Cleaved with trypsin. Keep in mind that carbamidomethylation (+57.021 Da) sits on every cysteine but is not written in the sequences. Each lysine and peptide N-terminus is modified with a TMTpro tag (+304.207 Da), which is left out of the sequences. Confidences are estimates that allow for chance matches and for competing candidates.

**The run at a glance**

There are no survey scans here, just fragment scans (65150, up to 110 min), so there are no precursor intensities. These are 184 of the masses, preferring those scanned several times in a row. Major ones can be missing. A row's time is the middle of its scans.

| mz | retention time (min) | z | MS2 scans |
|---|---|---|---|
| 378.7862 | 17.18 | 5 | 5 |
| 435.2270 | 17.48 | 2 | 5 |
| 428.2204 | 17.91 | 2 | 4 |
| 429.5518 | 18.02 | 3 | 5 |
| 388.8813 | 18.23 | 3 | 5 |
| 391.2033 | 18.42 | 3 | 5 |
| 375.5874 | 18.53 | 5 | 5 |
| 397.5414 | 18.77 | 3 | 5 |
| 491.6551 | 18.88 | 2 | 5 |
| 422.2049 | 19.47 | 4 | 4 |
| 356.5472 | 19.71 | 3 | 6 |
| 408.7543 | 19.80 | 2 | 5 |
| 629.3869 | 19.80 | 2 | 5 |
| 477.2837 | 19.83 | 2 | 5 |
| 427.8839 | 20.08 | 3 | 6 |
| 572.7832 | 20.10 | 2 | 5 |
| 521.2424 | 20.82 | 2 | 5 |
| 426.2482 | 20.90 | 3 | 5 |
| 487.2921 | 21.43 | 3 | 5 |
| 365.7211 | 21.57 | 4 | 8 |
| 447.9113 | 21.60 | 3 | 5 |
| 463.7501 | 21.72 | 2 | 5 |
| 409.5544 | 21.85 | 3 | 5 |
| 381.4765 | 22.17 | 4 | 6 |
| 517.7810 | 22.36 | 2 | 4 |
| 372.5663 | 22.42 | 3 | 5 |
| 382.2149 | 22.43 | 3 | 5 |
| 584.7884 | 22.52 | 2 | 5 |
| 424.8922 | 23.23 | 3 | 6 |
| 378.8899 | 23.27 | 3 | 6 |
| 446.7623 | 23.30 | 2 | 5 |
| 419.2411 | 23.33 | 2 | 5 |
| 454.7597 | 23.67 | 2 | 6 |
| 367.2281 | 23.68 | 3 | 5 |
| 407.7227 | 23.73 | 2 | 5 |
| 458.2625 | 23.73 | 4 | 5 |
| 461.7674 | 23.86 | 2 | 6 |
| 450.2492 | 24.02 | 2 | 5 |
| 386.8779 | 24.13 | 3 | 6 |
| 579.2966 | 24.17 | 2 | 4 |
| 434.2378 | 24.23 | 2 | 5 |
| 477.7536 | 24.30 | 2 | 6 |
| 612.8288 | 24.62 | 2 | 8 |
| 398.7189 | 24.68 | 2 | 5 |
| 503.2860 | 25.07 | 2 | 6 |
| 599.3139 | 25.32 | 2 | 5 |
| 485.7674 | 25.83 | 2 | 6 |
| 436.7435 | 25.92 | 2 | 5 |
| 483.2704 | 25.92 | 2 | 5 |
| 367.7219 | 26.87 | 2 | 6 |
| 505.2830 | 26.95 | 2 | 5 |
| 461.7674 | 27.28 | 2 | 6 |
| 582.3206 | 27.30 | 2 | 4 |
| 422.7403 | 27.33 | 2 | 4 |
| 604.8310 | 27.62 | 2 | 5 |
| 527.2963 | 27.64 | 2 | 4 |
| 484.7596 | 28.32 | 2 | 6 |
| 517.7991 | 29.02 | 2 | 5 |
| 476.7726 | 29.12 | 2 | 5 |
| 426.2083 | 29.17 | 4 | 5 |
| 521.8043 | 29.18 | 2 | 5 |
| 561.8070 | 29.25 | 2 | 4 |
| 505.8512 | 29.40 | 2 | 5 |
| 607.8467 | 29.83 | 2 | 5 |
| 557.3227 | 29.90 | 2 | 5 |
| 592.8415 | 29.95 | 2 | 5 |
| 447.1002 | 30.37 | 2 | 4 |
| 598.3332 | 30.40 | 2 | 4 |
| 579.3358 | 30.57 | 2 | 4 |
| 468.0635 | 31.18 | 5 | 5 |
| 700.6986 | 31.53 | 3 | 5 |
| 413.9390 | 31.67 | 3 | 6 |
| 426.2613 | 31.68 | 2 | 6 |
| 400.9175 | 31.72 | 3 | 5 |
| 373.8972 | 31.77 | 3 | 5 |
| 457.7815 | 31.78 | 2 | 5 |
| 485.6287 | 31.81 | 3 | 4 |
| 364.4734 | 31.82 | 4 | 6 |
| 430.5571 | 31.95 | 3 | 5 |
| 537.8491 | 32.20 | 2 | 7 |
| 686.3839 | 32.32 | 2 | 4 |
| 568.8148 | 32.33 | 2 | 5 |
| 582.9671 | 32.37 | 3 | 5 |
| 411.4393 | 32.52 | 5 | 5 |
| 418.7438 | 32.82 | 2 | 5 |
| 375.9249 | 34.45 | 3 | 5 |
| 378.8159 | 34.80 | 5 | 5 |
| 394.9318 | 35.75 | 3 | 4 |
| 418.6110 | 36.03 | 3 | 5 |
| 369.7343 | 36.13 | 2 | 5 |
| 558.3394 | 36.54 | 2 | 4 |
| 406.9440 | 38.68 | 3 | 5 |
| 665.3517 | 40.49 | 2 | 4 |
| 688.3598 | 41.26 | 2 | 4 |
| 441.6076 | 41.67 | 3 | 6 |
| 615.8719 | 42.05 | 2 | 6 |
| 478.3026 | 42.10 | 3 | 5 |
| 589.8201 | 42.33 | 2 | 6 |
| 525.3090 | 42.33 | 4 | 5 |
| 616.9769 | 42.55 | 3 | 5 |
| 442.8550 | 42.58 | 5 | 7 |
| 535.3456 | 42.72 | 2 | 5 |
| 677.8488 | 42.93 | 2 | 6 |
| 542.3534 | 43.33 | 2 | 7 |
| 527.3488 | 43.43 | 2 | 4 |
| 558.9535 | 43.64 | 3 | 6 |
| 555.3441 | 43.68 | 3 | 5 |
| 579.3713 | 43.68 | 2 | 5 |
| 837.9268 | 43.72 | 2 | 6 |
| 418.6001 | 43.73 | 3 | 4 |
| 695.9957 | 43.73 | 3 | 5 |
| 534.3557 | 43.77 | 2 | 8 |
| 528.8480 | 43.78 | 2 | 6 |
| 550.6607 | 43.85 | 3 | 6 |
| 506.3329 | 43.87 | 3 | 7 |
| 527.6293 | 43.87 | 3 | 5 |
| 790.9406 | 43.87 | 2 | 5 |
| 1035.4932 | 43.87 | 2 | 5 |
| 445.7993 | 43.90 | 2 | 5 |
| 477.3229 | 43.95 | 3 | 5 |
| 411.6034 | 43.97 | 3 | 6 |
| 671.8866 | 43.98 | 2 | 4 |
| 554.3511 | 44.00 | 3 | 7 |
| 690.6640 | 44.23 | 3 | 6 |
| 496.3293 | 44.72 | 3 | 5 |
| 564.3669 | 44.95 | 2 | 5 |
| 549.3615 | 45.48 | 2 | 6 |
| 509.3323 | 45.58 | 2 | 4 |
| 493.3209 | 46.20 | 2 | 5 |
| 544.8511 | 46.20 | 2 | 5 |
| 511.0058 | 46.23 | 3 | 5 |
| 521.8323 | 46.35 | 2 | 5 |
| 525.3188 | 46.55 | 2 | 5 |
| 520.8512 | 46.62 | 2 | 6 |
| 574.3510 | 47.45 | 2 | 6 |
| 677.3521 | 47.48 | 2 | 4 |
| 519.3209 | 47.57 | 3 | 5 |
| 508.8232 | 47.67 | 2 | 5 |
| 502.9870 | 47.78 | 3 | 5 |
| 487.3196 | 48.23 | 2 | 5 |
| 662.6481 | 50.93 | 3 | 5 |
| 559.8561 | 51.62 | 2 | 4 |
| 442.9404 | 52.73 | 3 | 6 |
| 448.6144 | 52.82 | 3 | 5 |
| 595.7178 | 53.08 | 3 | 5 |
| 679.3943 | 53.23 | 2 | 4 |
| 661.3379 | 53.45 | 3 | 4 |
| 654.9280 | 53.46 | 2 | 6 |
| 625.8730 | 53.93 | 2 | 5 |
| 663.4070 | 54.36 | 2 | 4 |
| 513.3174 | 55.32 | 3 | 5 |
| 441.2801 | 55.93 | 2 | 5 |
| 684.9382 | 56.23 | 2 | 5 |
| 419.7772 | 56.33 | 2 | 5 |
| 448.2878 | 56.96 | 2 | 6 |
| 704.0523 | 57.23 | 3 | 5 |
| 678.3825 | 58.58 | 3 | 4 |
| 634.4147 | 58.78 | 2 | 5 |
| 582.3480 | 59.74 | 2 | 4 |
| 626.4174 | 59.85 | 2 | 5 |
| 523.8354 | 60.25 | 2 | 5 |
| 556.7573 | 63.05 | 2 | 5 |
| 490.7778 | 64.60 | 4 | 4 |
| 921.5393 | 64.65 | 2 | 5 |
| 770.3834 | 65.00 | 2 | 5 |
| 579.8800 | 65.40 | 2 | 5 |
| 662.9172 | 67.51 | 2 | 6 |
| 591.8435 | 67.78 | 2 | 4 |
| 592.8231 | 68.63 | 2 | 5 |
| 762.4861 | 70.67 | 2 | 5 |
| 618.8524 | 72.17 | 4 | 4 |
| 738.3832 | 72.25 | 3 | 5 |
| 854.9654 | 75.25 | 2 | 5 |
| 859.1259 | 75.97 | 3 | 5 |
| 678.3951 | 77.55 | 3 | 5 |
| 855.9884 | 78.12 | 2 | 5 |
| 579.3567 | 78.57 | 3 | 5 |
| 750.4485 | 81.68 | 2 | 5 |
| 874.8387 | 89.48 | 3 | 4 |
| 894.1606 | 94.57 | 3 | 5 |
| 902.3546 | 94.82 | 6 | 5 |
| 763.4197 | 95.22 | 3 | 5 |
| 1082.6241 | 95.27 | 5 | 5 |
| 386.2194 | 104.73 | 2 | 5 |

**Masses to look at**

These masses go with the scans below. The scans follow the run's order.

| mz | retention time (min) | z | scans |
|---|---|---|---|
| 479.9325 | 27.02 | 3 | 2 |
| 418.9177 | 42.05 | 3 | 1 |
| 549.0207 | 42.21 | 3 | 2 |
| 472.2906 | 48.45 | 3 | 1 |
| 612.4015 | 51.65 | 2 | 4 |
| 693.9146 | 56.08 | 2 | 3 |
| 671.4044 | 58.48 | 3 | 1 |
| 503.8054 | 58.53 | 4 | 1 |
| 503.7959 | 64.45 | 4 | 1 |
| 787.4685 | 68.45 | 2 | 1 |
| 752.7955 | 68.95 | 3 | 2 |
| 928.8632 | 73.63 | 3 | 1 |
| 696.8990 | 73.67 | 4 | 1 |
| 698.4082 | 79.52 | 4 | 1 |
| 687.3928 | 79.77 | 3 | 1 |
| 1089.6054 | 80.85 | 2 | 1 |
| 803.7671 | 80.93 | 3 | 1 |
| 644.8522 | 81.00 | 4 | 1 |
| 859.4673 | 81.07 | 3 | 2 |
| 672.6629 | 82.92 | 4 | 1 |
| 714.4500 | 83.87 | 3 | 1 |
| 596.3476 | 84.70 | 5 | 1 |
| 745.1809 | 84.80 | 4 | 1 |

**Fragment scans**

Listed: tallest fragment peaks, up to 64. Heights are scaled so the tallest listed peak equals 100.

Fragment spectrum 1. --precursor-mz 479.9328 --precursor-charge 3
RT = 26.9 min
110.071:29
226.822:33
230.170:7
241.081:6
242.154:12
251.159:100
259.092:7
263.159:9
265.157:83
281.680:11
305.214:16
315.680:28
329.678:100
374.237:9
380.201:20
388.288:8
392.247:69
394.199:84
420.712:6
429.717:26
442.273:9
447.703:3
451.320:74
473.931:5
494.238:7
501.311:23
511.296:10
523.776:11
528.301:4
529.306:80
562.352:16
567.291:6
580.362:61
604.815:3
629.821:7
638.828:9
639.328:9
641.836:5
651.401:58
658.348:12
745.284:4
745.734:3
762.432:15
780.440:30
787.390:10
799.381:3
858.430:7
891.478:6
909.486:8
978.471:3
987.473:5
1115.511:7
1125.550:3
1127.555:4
Ion assignments:
mz,ion
451.320,y1
580.362,y2
651.401,y3
780.440,y4
909.486,y5
523.776,y6(2+)
392.247,b1
529.306,b2
265.157,b2(2+)
658.348,b3
329.678,b3(2+)
787.390,b4
394.199,b4(2+)
858.430,b5
429.717,b5(2+)
987.473,b6
494.238,b6(2+)
562.352,y2-18
281.680,y2-18(2+)
762.432,y4-18
891.478,y5-18
511.296,b2-18
420.712,b5-18(2+)
501.311,a2
473.931,precursor-18(3+)
241.081,internal EE-18
259.092,internal EE
110.071,immonium H
305.214,whole tag
Top candidate: SHEEAEK [almost certain]

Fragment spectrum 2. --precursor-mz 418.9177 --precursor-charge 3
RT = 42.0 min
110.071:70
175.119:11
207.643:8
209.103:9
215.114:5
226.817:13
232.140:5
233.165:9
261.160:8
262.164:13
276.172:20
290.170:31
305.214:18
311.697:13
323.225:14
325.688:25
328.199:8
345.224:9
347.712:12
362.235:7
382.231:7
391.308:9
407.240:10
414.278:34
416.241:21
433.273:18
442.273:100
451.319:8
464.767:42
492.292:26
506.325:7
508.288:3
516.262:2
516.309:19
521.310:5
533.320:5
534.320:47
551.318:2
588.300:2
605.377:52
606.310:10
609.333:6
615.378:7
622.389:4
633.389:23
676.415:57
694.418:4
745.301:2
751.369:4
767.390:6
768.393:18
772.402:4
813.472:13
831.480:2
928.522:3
Ion assignments:
mz,ion
175.119,y1
232.140,y2
345.224,y3
492.292,y4
605.377,y5
676.415,y6
813.472,y7
407.240,y7(2+)
442.273,b1
290.170,b2(2+)
325.688,b3(2+)
382.231,b4(2+)
215.114,y2-17
328.199,y3-17
414.278,a1
209.103,internal HA
233.165,internal LF-28
261.160,internal LF
110.071,immonium H
305.214,whole tag
Top candidate: HHALFLGR [almost certain]

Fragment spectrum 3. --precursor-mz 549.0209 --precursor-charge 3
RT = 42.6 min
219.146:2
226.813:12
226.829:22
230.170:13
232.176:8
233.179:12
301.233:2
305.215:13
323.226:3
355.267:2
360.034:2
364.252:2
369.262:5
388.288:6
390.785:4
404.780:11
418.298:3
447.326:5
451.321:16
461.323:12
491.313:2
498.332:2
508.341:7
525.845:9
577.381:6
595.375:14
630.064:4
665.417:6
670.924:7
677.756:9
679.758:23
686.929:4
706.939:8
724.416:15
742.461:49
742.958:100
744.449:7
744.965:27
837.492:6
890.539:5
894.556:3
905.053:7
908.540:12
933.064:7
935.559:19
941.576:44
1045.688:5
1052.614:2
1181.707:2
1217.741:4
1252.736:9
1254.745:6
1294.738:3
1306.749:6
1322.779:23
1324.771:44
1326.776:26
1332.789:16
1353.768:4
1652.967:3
Ion assignments:
mz,ion
451.321,y1
508.341,y2
595.375,y3
724.416,y4
908.540,y6
369.262,b1(2+)
404.780,b2(2+)
461.323,b3(2+)
525.845,b4(2+)
491.313,y2-17
305.215,whole tag
Top candidate: KAIESGK [almost certain]

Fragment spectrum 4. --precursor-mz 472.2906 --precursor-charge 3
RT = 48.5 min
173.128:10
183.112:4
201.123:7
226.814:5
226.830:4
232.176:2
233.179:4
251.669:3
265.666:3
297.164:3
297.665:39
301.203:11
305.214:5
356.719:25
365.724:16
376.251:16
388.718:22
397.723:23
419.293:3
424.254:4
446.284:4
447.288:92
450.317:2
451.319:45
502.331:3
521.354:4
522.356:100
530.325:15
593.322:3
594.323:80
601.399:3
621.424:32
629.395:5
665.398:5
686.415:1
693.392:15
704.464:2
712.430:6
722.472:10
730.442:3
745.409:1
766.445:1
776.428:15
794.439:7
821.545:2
Ion assignments:
mz,ion
451.319,y1
522.356,y2
621.424,y3
722.472,y4
821.545,y5
376.251,b1
447.288,b2
594.323,b3
693.392,b4
794.439,b5
704.464,y4-18
530.325,b3-64
629.395,b4-64
730.442,b5-64
776.428,b5-18
419.293,a2
665.398,a4
766.445,a5
173.128,internal VT-28
183.112,internal VT-18
201.123,internal VT
305.214,whole tag
Top candidate: AAM(ox)VTVAK [almost certain]

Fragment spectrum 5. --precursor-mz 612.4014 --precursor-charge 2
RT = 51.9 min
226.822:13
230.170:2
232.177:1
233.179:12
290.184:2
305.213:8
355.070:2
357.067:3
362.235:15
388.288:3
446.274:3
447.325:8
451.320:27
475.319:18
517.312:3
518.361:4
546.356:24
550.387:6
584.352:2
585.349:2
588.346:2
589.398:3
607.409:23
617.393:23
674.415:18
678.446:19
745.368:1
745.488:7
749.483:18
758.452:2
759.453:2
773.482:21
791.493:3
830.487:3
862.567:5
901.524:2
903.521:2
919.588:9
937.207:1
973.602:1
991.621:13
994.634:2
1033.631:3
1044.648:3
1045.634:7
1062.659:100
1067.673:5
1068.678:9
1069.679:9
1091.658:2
Ion assignments:
mz,ion
451.320,y1
550.387,y2
607.409,y3
678.446,y4
749.483,y5
862.567,y6
362.235,b1
475.319,b2
546.356,b3
617.393,b4
674.415,b5
773.482,b6
589.398,y3-18
447.325,a2
518.361,a3
745.488,a6
305.213,whole tag
Top candidate: GLAAGVK [almost certain]

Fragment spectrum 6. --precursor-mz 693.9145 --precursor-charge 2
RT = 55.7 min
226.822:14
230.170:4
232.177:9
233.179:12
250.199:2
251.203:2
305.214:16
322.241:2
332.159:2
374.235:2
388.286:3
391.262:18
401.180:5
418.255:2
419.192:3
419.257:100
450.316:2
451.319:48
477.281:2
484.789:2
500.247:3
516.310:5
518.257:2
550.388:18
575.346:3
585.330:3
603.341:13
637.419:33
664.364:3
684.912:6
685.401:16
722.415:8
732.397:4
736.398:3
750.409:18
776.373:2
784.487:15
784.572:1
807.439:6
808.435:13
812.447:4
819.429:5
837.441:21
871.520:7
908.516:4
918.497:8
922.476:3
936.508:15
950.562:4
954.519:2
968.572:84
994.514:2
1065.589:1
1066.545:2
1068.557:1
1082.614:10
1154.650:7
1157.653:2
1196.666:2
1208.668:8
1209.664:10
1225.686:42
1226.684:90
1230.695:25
Ion assignments:
mz,ion
451.319,y1
550.388,y2
637.419,y3
784.487,y4
871.520,y5
968.572,y6
484.789,y6(2+)
419.257,b1
516.310,b2
603.341,b3
750.409,b4
837.441,b5
936.508,b6
950.562,y6-18
585.330,b3-18
732.397,b4-18
819.429,b5-18
918.497,b6-18
391.262,a1
575.346,a3
722.415,a4
908.516,a6
684.912,precursor-18(2+)
685.401,precursor-17(2+)
332.159,internal PSF
419.192,internal PSFS
518.257,internal PSFSV
305.214,whole tag
Top candidate: NPSFSVK [almost certain]

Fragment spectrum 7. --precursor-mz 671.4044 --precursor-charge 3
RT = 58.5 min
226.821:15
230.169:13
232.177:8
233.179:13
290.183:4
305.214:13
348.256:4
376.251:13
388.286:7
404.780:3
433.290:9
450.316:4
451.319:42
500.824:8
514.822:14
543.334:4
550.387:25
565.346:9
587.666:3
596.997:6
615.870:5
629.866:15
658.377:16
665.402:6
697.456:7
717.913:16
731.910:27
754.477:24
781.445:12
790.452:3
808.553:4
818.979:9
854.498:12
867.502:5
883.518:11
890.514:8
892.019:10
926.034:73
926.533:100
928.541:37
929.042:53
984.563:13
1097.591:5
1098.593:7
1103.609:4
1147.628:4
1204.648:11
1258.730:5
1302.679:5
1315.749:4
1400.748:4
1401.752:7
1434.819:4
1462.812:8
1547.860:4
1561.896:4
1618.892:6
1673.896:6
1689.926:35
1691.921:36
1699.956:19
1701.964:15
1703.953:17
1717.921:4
Ion assignments:
mz,ion
451.319,y1
550.387,y2
697.456,y3
754.477,y4
883.518,y5
984.563,y6
1147.628,y7
1204.648,y8
818.979,y9(2+)
376.251,b1
808.553,b2
404.780,b2(2+)
433.290,b3(2+)
514.822,b4(2+)
565.346,b5(2+)
1258.730,b6
629.866,b6(2+)
1315.749,b7
658.377,b7(2+)
1462.812,b8
731.910,b8(2+)
1561.896,b9
781.445,b9(2+)
348.256,a1
1434.819,a8
665.402,precursor-18(3+)
305.214,whole tag
Top candidate: AKGYTEGFVK [almost certain]

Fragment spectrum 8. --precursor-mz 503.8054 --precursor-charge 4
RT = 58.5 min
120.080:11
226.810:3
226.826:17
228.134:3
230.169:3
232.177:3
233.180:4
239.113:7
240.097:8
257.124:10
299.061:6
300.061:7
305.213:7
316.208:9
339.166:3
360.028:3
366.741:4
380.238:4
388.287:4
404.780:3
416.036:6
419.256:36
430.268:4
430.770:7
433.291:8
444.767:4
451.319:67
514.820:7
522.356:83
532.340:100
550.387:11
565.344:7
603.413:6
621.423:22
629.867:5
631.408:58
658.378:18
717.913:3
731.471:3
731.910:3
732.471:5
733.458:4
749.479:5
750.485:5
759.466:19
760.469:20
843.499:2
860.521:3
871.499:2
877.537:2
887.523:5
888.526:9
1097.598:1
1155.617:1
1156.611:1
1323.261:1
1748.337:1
The same neutral mass as scan 7, at another charge and at about the same time. The peaks in common include that scan's b3(2+), b4(2+), b5(2+), b6(2+), b7(2+), b8(2+), y1 and y2.
Ion assignments:
mz,ion
451.319,y1
550.387,y2
404.780,b2(2+)
433.291,b3(2+)
514.820,b4(2+)
565.344,b5(2+)
629.867,b6(2+)
658.378,b7(2+)
731.910,b8(2+)
120.080,immonium F
305.213,whole tag
Top candidate: AKGYTEGFVK [almost certain]
Further peaks fit a co-eluting peptide: NLVQQVAK (3+, m/z 503.32): y2 522.356, b2 532.340, y3 621.423, b3 631.408, y4 749.479, b4 759.466, y5 877.537, b5 887.523

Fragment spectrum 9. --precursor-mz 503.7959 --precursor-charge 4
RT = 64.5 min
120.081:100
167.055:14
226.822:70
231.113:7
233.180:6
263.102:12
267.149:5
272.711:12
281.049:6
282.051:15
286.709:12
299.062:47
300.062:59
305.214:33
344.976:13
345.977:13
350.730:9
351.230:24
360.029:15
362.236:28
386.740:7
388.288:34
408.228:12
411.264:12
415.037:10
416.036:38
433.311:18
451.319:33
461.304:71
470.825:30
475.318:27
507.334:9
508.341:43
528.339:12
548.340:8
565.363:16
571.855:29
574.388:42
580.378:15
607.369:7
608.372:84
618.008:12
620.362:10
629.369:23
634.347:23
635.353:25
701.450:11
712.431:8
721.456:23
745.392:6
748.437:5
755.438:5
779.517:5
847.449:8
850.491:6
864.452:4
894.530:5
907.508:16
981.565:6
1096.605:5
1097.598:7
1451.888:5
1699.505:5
Ion assignments:
mz,ion
451.319,y1
508.341,y2
470.825,y3(2+)
528.339,y4(2+)
571.855,y5(2+)
629.369,y6(2+)
362.236,b1
461.304,b2
608.372,b3
755.438,b4
620.362,y6-18(2+)
433.311,a2
580.378,a3
120.081,immonium F
305.214,whole tag
Top candidate: GVFFDSDKGK [almost certain]

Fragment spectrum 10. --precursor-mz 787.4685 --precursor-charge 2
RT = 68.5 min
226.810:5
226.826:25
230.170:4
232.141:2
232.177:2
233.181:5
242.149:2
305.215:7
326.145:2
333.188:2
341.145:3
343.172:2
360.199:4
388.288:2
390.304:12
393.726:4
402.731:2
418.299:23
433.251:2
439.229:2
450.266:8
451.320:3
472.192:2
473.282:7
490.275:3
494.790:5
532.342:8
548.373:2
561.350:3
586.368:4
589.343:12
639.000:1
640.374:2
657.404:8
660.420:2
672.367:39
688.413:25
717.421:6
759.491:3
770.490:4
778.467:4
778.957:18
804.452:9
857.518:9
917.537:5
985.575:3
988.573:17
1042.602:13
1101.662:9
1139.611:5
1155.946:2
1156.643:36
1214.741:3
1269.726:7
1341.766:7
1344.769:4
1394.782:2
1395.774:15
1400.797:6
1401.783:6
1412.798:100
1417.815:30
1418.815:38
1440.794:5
Ion assignments:
mz,ion
232.141,y2
360.199,y3
473.282,y4
586.368,y5
657.404,y6
770.490,y7
857.518,y8
985.575,y9
1042.602,y10
1156.643,y11
418.299,b1
532.342,b2
717.421,b4
804.452,b5
917.537,b6
988.573,b7
1101.662,b8
1214.741,b9
343.172,y3-17
640.374,y6-17
1139.611,y11-17
390.304,a1
778.467,precursor-18(2+)
778.957,precursor-17(2+)
305.215,whole tag
Top candidate: INGQSIAILQGR [almost certain]

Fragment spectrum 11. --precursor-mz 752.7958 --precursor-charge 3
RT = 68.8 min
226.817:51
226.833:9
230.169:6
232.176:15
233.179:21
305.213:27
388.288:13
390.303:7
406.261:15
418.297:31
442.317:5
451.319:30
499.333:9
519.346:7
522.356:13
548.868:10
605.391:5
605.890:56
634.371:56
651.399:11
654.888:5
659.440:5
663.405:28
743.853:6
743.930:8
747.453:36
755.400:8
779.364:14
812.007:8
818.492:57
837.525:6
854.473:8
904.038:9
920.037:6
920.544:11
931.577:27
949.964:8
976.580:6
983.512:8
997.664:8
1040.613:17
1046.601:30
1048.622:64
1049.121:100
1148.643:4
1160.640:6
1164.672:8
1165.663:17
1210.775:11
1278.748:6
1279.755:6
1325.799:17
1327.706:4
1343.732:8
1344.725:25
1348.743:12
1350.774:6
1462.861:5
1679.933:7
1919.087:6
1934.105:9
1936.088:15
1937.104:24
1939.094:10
Ion assignments:
mz,ion
451.319,y1
442.317,y2(2+)
997.664,y3
499.333,y3(2+)
548.868,y4(2+)
1210.775,y5
605.890,y5(2+)
1325.799,y6
663.405,y6(2+)
812.007,y9(2+)
920.037,y11(2+)
418.297,b1
519.346,b2
634.371,b3
747.453,b4
818.492,b5
931.577,b6
1046.601,b7
1160.640,b8
654.888,y6-17(2+)
390.303,a1
305.213,whole tag
920.544,y11(2+) isotope
Top candidate: LTDLAIN(deam)NVNKK [about even]; or LTDLALN(deam)NVNKK [about even]
Leucine and isoleucine cannot be told apart here.

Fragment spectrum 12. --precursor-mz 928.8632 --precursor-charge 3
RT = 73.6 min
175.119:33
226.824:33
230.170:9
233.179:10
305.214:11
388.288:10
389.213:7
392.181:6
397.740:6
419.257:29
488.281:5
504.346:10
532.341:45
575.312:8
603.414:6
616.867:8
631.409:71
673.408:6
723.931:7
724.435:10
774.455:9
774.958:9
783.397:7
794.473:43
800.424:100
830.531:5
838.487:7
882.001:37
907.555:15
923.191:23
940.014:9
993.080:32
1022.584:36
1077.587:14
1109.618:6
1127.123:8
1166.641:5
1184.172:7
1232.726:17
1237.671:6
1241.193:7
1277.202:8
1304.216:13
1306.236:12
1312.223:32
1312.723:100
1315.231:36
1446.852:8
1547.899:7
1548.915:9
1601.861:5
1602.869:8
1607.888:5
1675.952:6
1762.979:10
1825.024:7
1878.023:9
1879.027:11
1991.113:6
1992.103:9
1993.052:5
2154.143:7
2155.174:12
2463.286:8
Ion assignments:
mz,ion
175.119,y1
389.213,y3
488.281,y4
575.312,y5
800.424,y7
1232.726,y8
616.867,y8(2+)
673.408,y9(2+)
1446.852,y10
723.931,y10(2+)
1547.899,y11
774.455,y11(2+)
1675.952,y13
838.487,y13(2+)
1762.979,y14
882.001,y14(2+)
1878.023,y15
1991.113,y16
1077.587,y17(2+)
1127.123,y18(2+)
419.257,b1
532.341,b2
631.409,b3
794.473,b4
907.555,b5
1022.584,b6
1109.618,b7
1166.641,b8
1237.671,b9
993.080,b13(2+)
783.397,y7-17
504.346,a2
603.414,a3
923.191,precursor-17(3+)
392.181,internal YLD
305.214,whole tag
724.435,y10(2+) isotope
774.958,y11(2+) isotope
1548.915,y11 isotope
1879.027,y15 isotope
1992.103,y16 isotope
Top candidate: NLVYLDSGATTLKPQSVVDR [almost certain]

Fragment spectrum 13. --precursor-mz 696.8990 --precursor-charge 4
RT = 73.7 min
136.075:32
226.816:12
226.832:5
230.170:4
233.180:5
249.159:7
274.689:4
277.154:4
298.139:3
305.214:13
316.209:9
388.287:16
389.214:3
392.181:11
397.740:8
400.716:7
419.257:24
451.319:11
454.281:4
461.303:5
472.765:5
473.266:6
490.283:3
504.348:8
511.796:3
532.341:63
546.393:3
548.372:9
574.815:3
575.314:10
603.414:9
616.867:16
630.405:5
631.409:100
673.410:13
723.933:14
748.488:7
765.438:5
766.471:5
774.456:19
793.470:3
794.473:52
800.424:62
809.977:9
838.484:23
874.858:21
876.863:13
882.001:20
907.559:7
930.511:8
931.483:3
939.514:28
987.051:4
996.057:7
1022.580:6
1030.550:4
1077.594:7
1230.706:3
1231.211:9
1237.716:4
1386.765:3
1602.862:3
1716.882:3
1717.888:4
Same neutral mass as scan 12, at another charge and at about the same time. Shared peaks include scan 12's y7, y8(2+), y9(2+), y10(2+), y11(2+), y13(2+), y14(2+) and y17(2+).
Ion assignments:
mz,ion
389.214,y3
575.314,y5
800.424,y7
400.716,y7(2+)
616.867,y8(2+)
673.410,y9(2+)
723.933,y10(2+)
774.456,y11(2+)
809.977,y12(2+)
838.484,y13(2+)
882.001,y14(2+)
939.514,y15(2+)
996.057,y16(2+)
1077.594,y17(2+)
419.257,b1
532.341,b2
631.409,b3
794.473,b4
907.559,b5
1022.580,b6
930.511,y15-18(2+)
987.051,y16-18(2+)
504.348,a2
603.414,a3
249.159,internal YL-28
277.154,internal YL
392.181,internal YLD
546.393,internal LK
748.488,internal TTLK
136.075,immonium Y
305.214,whole tag
Top candidate: NLVYLDSGATTLKPQSVVDR [almost certain]

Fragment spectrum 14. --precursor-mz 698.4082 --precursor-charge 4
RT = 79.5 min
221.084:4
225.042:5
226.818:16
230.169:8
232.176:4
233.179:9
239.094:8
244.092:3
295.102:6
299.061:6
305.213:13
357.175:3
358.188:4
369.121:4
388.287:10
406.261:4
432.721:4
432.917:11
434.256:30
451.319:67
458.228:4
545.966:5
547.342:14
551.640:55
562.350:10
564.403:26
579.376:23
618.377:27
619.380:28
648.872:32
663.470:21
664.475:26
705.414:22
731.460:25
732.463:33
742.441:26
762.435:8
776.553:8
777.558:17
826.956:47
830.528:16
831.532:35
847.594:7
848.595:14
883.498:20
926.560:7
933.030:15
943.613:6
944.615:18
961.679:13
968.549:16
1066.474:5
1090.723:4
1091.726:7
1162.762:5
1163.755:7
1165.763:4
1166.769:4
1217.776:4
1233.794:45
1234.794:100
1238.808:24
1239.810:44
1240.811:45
Ion assignments:
mz,ion
451.319,y1
579.376,y2
742.441,y3
926.560,y5
434.256,b1
648.872,b6(2+)
705.414,b7(2+)
762.435,b8(2+)
826.956,b9(2+)
883.498,b10(2+)
933.030,b11(2+)
968.549,b12(2+)
562.350,y2-17
406.261,a1
357.175,internal LNE
305.213,whole tag
Top candidate: ESTQNKLNEIVAIYQK [almost certain]

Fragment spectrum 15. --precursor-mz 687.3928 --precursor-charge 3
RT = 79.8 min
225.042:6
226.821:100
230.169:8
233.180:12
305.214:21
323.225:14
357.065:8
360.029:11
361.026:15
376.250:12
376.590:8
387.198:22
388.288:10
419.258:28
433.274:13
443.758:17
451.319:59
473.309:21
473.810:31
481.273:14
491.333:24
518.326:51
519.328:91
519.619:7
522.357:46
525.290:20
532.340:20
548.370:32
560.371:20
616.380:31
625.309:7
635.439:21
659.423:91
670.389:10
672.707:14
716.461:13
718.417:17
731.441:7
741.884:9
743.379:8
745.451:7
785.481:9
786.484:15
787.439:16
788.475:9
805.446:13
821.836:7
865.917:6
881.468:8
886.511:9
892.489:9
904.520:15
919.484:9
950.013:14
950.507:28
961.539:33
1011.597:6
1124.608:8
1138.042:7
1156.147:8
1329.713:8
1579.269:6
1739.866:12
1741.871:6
Ion assignments:
mz,ion
451.319,y1
522.357,y2
635.439,y3
433.274,b1
532.340,b2
718.417,b3
805.446,b4
904.520,b5
961.539,b6
1124.608,b7
787.439,b4-18
886.511,b5-18
305.214,whole tag
Top candidate: QVWSVGYATELAK [almost certain]

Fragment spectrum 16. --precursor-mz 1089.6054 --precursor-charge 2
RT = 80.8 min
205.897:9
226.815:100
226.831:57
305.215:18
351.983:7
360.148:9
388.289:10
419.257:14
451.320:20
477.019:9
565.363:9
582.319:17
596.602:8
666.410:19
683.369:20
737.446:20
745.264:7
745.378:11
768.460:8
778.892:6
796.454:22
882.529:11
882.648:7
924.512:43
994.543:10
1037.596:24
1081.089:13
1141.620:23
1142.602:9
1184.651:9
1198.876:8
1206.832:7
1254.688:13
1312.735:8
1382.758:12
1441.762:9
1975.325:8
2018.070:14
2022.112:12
Ion assignments:
mz,ion
451.320,y1
565.363,y2
666.410,y3
737.446,y4
994.543,y6
1141.620,y7
1254.688,y8
1382.758,y9
419.257,b1
582.319,b2
683.369,b3
796.454,b4
924.512,b5
1037.596,b6
1184.651,b7
1312.735,b8
1441.762,b9
768.460,a4
1081.089,precursor-17(2+)
305.215,whole tag
Top candidate: NYTIQIFQEATNK [almost certain]

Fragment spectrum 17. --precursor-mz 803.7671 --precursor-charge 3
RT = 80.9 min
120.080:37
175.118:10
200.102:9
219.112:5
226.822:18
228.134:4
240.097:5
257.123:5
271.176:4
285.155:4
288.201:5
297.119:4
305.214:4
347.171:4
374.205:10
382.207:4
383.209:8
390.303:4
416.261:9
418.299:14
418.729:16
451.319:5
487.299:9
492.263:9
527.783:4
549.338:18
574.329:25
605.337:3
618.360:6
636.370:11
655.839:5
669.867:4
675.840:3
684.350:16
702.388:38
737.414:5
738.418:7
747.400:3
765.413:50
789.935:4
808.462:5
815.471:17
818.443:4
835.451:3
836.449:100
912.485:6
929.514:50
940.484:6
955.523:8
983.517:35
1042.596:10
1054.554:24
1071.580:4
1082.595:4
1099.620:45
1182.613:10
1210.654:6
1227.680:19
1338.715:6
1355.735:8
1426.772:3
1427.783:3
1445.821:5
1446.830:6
Ion assignments:
mz,ion
175.118,y1
288.201,y2
416.261,y3
487.299,y4
574.329,y5
702.388,y6
815.471,y7
929.514,y8
1042.596,y9
1099.620,y10
1227.680,y11
1355.735,y12
1426.772,y13
418.299,b1
549.338,b2
636.370,b3
765.413,b4
836.449,b5
983.517,b6
1054.554,b7
1182.613,b8
271.176,y2-17
912.485,y8-17
1082.595,y10-17
1210.654,y11-17
605.337,y11-18(2+)
1338.715,y12-17
618.360,b3-18
747.400,b4-18
818.443,b5-18
390.303,a1
737.414,a4
955.523,a6
200.102,internal AQ
219.112,internal AF
228.134,internal IN
257.123,internal QQ
285.155,internal GIN
347.171,internal FAQ
120.080,immonium F
305.214,whole tag
1427.783,y13 isotope
Top candidate: LMSEAFAQQGINIQSAQIR [almost certain]

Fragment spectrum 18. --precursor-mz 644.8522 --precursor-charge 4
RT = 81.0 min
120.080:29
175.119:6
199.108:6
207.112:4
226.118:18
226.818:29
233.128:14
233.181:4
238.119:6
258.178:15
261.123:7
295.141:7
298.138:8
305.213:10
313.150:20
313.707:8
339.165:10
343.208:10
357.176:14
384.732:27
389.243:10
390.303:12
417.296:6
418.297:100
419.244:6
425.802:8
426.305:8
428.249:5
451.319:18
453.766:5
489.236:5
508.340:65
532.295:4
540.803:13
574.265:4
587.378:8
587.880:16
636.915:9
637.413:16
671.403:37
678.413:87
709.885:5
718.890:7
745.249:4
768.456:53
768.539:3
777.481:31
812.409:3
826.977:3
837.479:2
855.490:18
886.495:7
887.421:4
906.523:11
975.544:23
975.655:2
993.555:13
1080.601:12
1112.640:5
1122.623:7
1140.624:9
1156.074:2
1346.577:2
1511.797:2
Ion assignments:
mz,ion
451.319,y1
508.340,y2
671.403,y3
768.456,y4
384.732,y4(2+)
855.490,y5
428.249,y5(2+)
1080.601,y7
540.803,y7(2+)
718.890,y11(2+)
418.297,b1
678.413,b3
777.481,b4
906.523,b5
993.555,b6
1140.624,b7
837.479,y5-18
419.244,y5-18(2+)
532.295,y7-17(2+)
709.885,y11-18(2+)
975.544,b6-18
1122.623,b7-18
390.303,a1
199.108,internal PT
226.118,internal PQ
233.128,internal PY-28
261.123,internal PY
295.141,internal PQS-18
313.150,internal PQS
357.176,internal PTGT
489.236,internal PYVE
120.080,immonium F
305.213,whole tag
Top candidate: IPYVESFPTGTPQSPYGK [almost certain]

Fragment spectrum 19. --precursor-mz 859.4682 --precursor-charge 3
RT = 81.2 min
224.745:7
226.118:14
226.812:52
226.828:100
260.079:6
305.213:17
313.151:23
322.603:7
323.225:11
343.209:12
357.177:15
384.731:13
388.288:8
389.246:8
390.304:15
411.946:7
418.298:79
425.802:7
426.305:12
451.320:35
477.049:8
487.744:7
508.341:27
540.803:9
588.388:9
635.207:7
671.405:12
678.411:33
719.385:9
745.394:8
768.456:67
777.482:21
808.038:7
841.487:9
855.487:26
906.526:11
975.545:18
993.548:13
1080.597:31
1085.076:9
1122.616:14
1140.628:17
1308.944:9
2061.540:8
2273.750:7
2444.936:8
The same neutral mass as scan 18, at another charge and at about the same time. Recurring here: that scan's y1, y2, y3, y4, y4(2+), y5, y7 and y7(2+).
Ion assignments:
mz,ion
451.320,y1
508.341,y2
671.405,y3
768.456,y4
384.731,y4(2+)
855.487,y5
1080.597,y7
540.803,y7(2+)
418.298,b1
678.411,b3
777.482,b4
906.526,b5
993.548,b6
1140.628,b7
975.545,b6-18
1122.616,b7-18
390.304,a1
226.118,internal PQ
313.151,internal PQS
357.177,internal PTGT
305.213,whole tag
Top candidate: IPYVESFPTGTPQSPYGK [almost certain]

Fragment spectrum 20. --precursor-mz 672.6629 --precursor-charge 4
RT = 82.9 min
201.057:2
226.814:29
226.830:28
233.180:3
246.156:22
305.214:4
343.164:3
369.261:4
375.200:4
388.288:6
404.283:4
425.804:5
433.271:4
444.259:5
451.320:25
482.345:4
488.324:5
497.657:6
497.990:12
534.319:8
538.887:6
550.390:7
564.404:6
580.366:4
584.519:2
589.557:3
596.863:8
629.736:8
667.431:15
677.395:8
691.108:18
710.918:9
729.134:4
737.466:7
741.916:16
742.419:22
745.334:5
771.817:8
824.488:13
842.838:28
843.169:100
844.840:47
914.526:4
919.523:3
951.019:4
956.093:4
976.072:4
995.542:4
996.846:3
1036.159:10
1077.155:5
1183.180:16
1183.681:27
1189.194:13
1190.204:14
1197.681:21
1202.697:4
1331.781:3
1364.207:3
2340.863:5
Ion assignments:
mz,ion
246.156,y2
375.200,y3
914.526,y8
1197.681,y11
677.395,y12(2+)
741.916,y13(2+)
919.523,y16(2+)
976.072,y17(2+)
369.261,b1(2+)
425.804,b2(2+)
482.345,b3(2+)
538.887,b4(2+)
497.657,b7(3+)
629.736,b11(3+)
667.431,b12(3+)
1036.159,b13(2+)
691.108,b13(3+)
771.817,b15(3+)
737.466,b7-17(2+)
305.214,whole tag
742.419,y13(2+) isotope
Top candidate: KLLLEERPSVILAIEEAR [almost certain]

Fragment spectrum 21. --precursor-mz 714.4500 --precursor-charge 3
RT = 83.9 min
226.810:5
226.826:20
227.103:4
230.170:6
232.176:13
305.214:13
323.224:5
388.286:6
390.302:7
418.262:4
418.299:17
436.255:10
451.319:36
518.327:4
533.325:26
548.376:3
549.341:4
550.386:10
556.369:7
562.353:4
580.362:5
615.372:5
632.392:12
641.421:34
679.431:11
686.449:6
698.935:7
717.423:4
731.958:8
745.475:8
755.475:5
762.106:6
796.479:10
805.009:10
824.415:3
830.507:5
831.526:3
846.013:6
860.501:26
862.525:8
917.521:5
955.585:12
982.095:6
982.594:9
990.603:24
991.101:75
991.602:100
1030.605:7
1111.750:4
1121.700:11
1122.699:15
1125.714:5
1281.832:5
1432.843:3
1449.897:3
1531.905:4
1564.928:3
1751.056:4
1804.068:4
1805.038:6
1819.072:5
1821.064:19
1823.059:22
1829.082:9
Ion assignments:
mz,ion
451.319,y1
550.386,y2
679.431,y3
556.369,y4(2+)
1281.832,y6
641.421,y6(2+)
698.935,y7(2+)
755.475,y8(2+)
805.009,y9(2+)
862.525,y10(2+)
418.299,b1
533.325,b2
632.392,b3
745.475,b4
860.501,b5
917.521,b6
1030.605,b7
731.958,b8(2+)
796.479,b9(2+)
846.013,b10(2+)
390.302,a1
305.214,whole tag
Top candidate: LDVLDGLKEVK [almost certain]

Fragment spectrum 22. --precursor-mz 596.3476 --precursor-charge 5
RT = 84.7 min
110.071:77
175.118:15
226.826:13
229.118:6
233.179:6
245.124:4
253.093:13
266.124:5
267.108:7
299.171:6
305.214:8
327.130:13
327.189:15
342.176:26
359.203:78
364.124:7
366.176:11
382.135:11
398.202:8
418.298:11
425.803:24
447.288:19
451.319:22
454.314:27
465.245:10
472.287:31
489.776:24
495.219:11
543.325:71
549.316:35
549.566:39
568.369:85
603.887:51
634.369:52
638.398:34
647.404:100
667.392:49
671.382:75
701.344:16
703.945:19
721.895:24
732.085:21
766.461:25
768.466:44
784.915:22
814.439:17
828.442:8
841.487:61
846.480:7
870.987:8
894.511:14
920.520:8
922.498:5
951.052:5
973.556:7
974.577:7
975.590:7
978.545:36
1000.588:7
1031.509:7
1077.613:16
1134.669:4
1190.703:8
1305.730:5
Ion assignments:
mz,ion
175.118,y1
359.203,y3
472.287,y4
543.325,y5
671.382,y6
841.487,y8
978.545,y9
489.776,y9(2+)
1077.613,y10
1190.703,y11
1305.730,y12
721.895,y13(2+)
418.298,b1
425.803,b2(2+)
454.314,b3(2+)
568.369,b5(2+)
603.887,b6(2+)
647.404,b7(2+)
703.945,b8(2+)
768.466,b9(2+)
894.511,b11(2+)
951.052,b12(2+)
634.369,b12(3+)
1000.588,b13(2+)
667.392,b13(3+)
732.085,b15(3+)
245.124,y2-17
342.176,y3-17
327.189,y6-18(2+)
766.461,y7-18
638.398,b7-18(2+)
229.118,internal LD
253.093,internal HD
267.108,internal EH
299.171,internal GLQ
364.124,internal EHD-18
366.176,internal HDI
382.135,internal EHD
465.245,internal HDIV
495.219,internal IEHD
110.071,immonium H
305.214,whole tag
Top candidate: LKGLDASIEHDIVHGLQALPSR [almost certain]

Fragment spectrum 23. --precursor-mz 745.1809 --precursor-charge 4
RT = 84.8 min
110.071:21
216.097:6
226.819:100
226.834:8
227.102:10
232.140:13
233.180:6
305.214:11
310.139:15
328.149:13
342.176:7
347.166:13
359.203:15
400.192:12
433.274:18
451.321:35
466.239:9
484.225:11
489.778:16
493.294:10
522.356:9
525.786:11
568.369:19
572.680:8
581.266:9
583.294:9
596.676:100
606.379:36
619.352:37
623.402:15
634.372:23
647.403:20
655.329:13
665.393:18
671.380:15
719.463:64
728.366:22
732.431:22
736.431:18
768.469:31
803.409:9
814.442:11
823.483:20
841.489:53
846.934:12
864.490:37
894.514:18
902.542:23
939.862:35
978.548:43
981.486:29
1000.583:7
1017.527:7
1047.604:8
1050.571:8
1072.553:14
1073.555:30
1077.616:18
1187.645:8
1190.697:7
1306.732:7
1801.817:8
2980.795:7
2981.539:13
The same neutral mass as scan 22, in a different charge state and at about the same time. Shared peaks include that scan's b13(2+), y3, y6, y8, y9, y9(2+), y10 and y11.
Ion assignments:
mz,ion
359.203,y3
671.380,y6
841.489,y8
978.548,y9
489.778,y9(2+)
1077.616,y10
1190.697,y11
568.369,b5(2+)
647.403,b7(2+)
768.469,b9(2+)
894.514,b11(2+)
596.676,b11(3+)
634.372,b12(3+)
1000.583,b13(2+)
342.176,y3-17
823.483,y8-18
110.071,immonium H
305.214,whole tag
Top candidate: LKGLDASIEHDIVHGLQALPSR [highly likely]

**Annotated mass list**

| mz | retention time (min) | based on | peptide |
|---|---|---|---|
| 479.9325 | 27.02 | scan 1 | SHEEAEK |
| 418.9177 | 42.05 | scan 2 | HHALFLGR |
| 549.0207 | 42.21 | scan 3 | KAIESGK |
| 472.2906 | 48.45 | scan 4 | AAM(ox)VTVAK |
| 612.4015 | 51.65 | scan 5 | GLAAGVK |
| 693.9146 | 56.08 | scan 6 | NPSFSVK |
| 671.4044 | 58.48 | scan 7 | AKGYTEGFVK |
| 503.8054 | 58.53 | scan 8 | AKGYTEGFVK |
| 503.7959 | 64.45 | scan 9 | GVFFDSDKGK |
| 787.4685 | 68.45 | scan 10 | INGQSIAILQGR |
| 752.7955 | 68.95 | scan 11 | LTDLAIN(deam)NVNKK (I or L uncertain) |
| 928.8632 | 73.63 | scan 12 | NLVYLDSGATTLKPQSVVDR |
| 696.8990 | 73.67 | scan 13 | NLVYLDSGATTLKPQSVVDR |
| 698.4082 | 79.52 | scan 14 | ESTQNKLNEIVAIYQK |
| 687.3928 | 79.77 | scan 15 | QVWSVGYATELAK |
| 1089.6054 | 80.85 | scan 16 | NYTIQIFQEATNK |
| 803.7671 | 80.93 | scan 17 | LMSEAFAQQGINIQSAQIR |
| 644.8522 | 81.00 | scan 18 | IPYVESFPTGTPQSPYGK |
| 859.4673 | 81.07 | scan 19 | IPYVESFPTGTPQSPYGK |
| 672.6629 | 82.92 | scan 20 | KLLLEERPSVILAIEEAR |
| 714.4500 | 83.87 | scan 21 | LDVLDGLKEVK |
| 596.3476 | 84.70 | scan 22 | LKGLDASIEHDIVHGLQALPSR |
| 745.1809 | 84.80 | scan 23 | LKGLDASIEHDIVHGLQALPSR |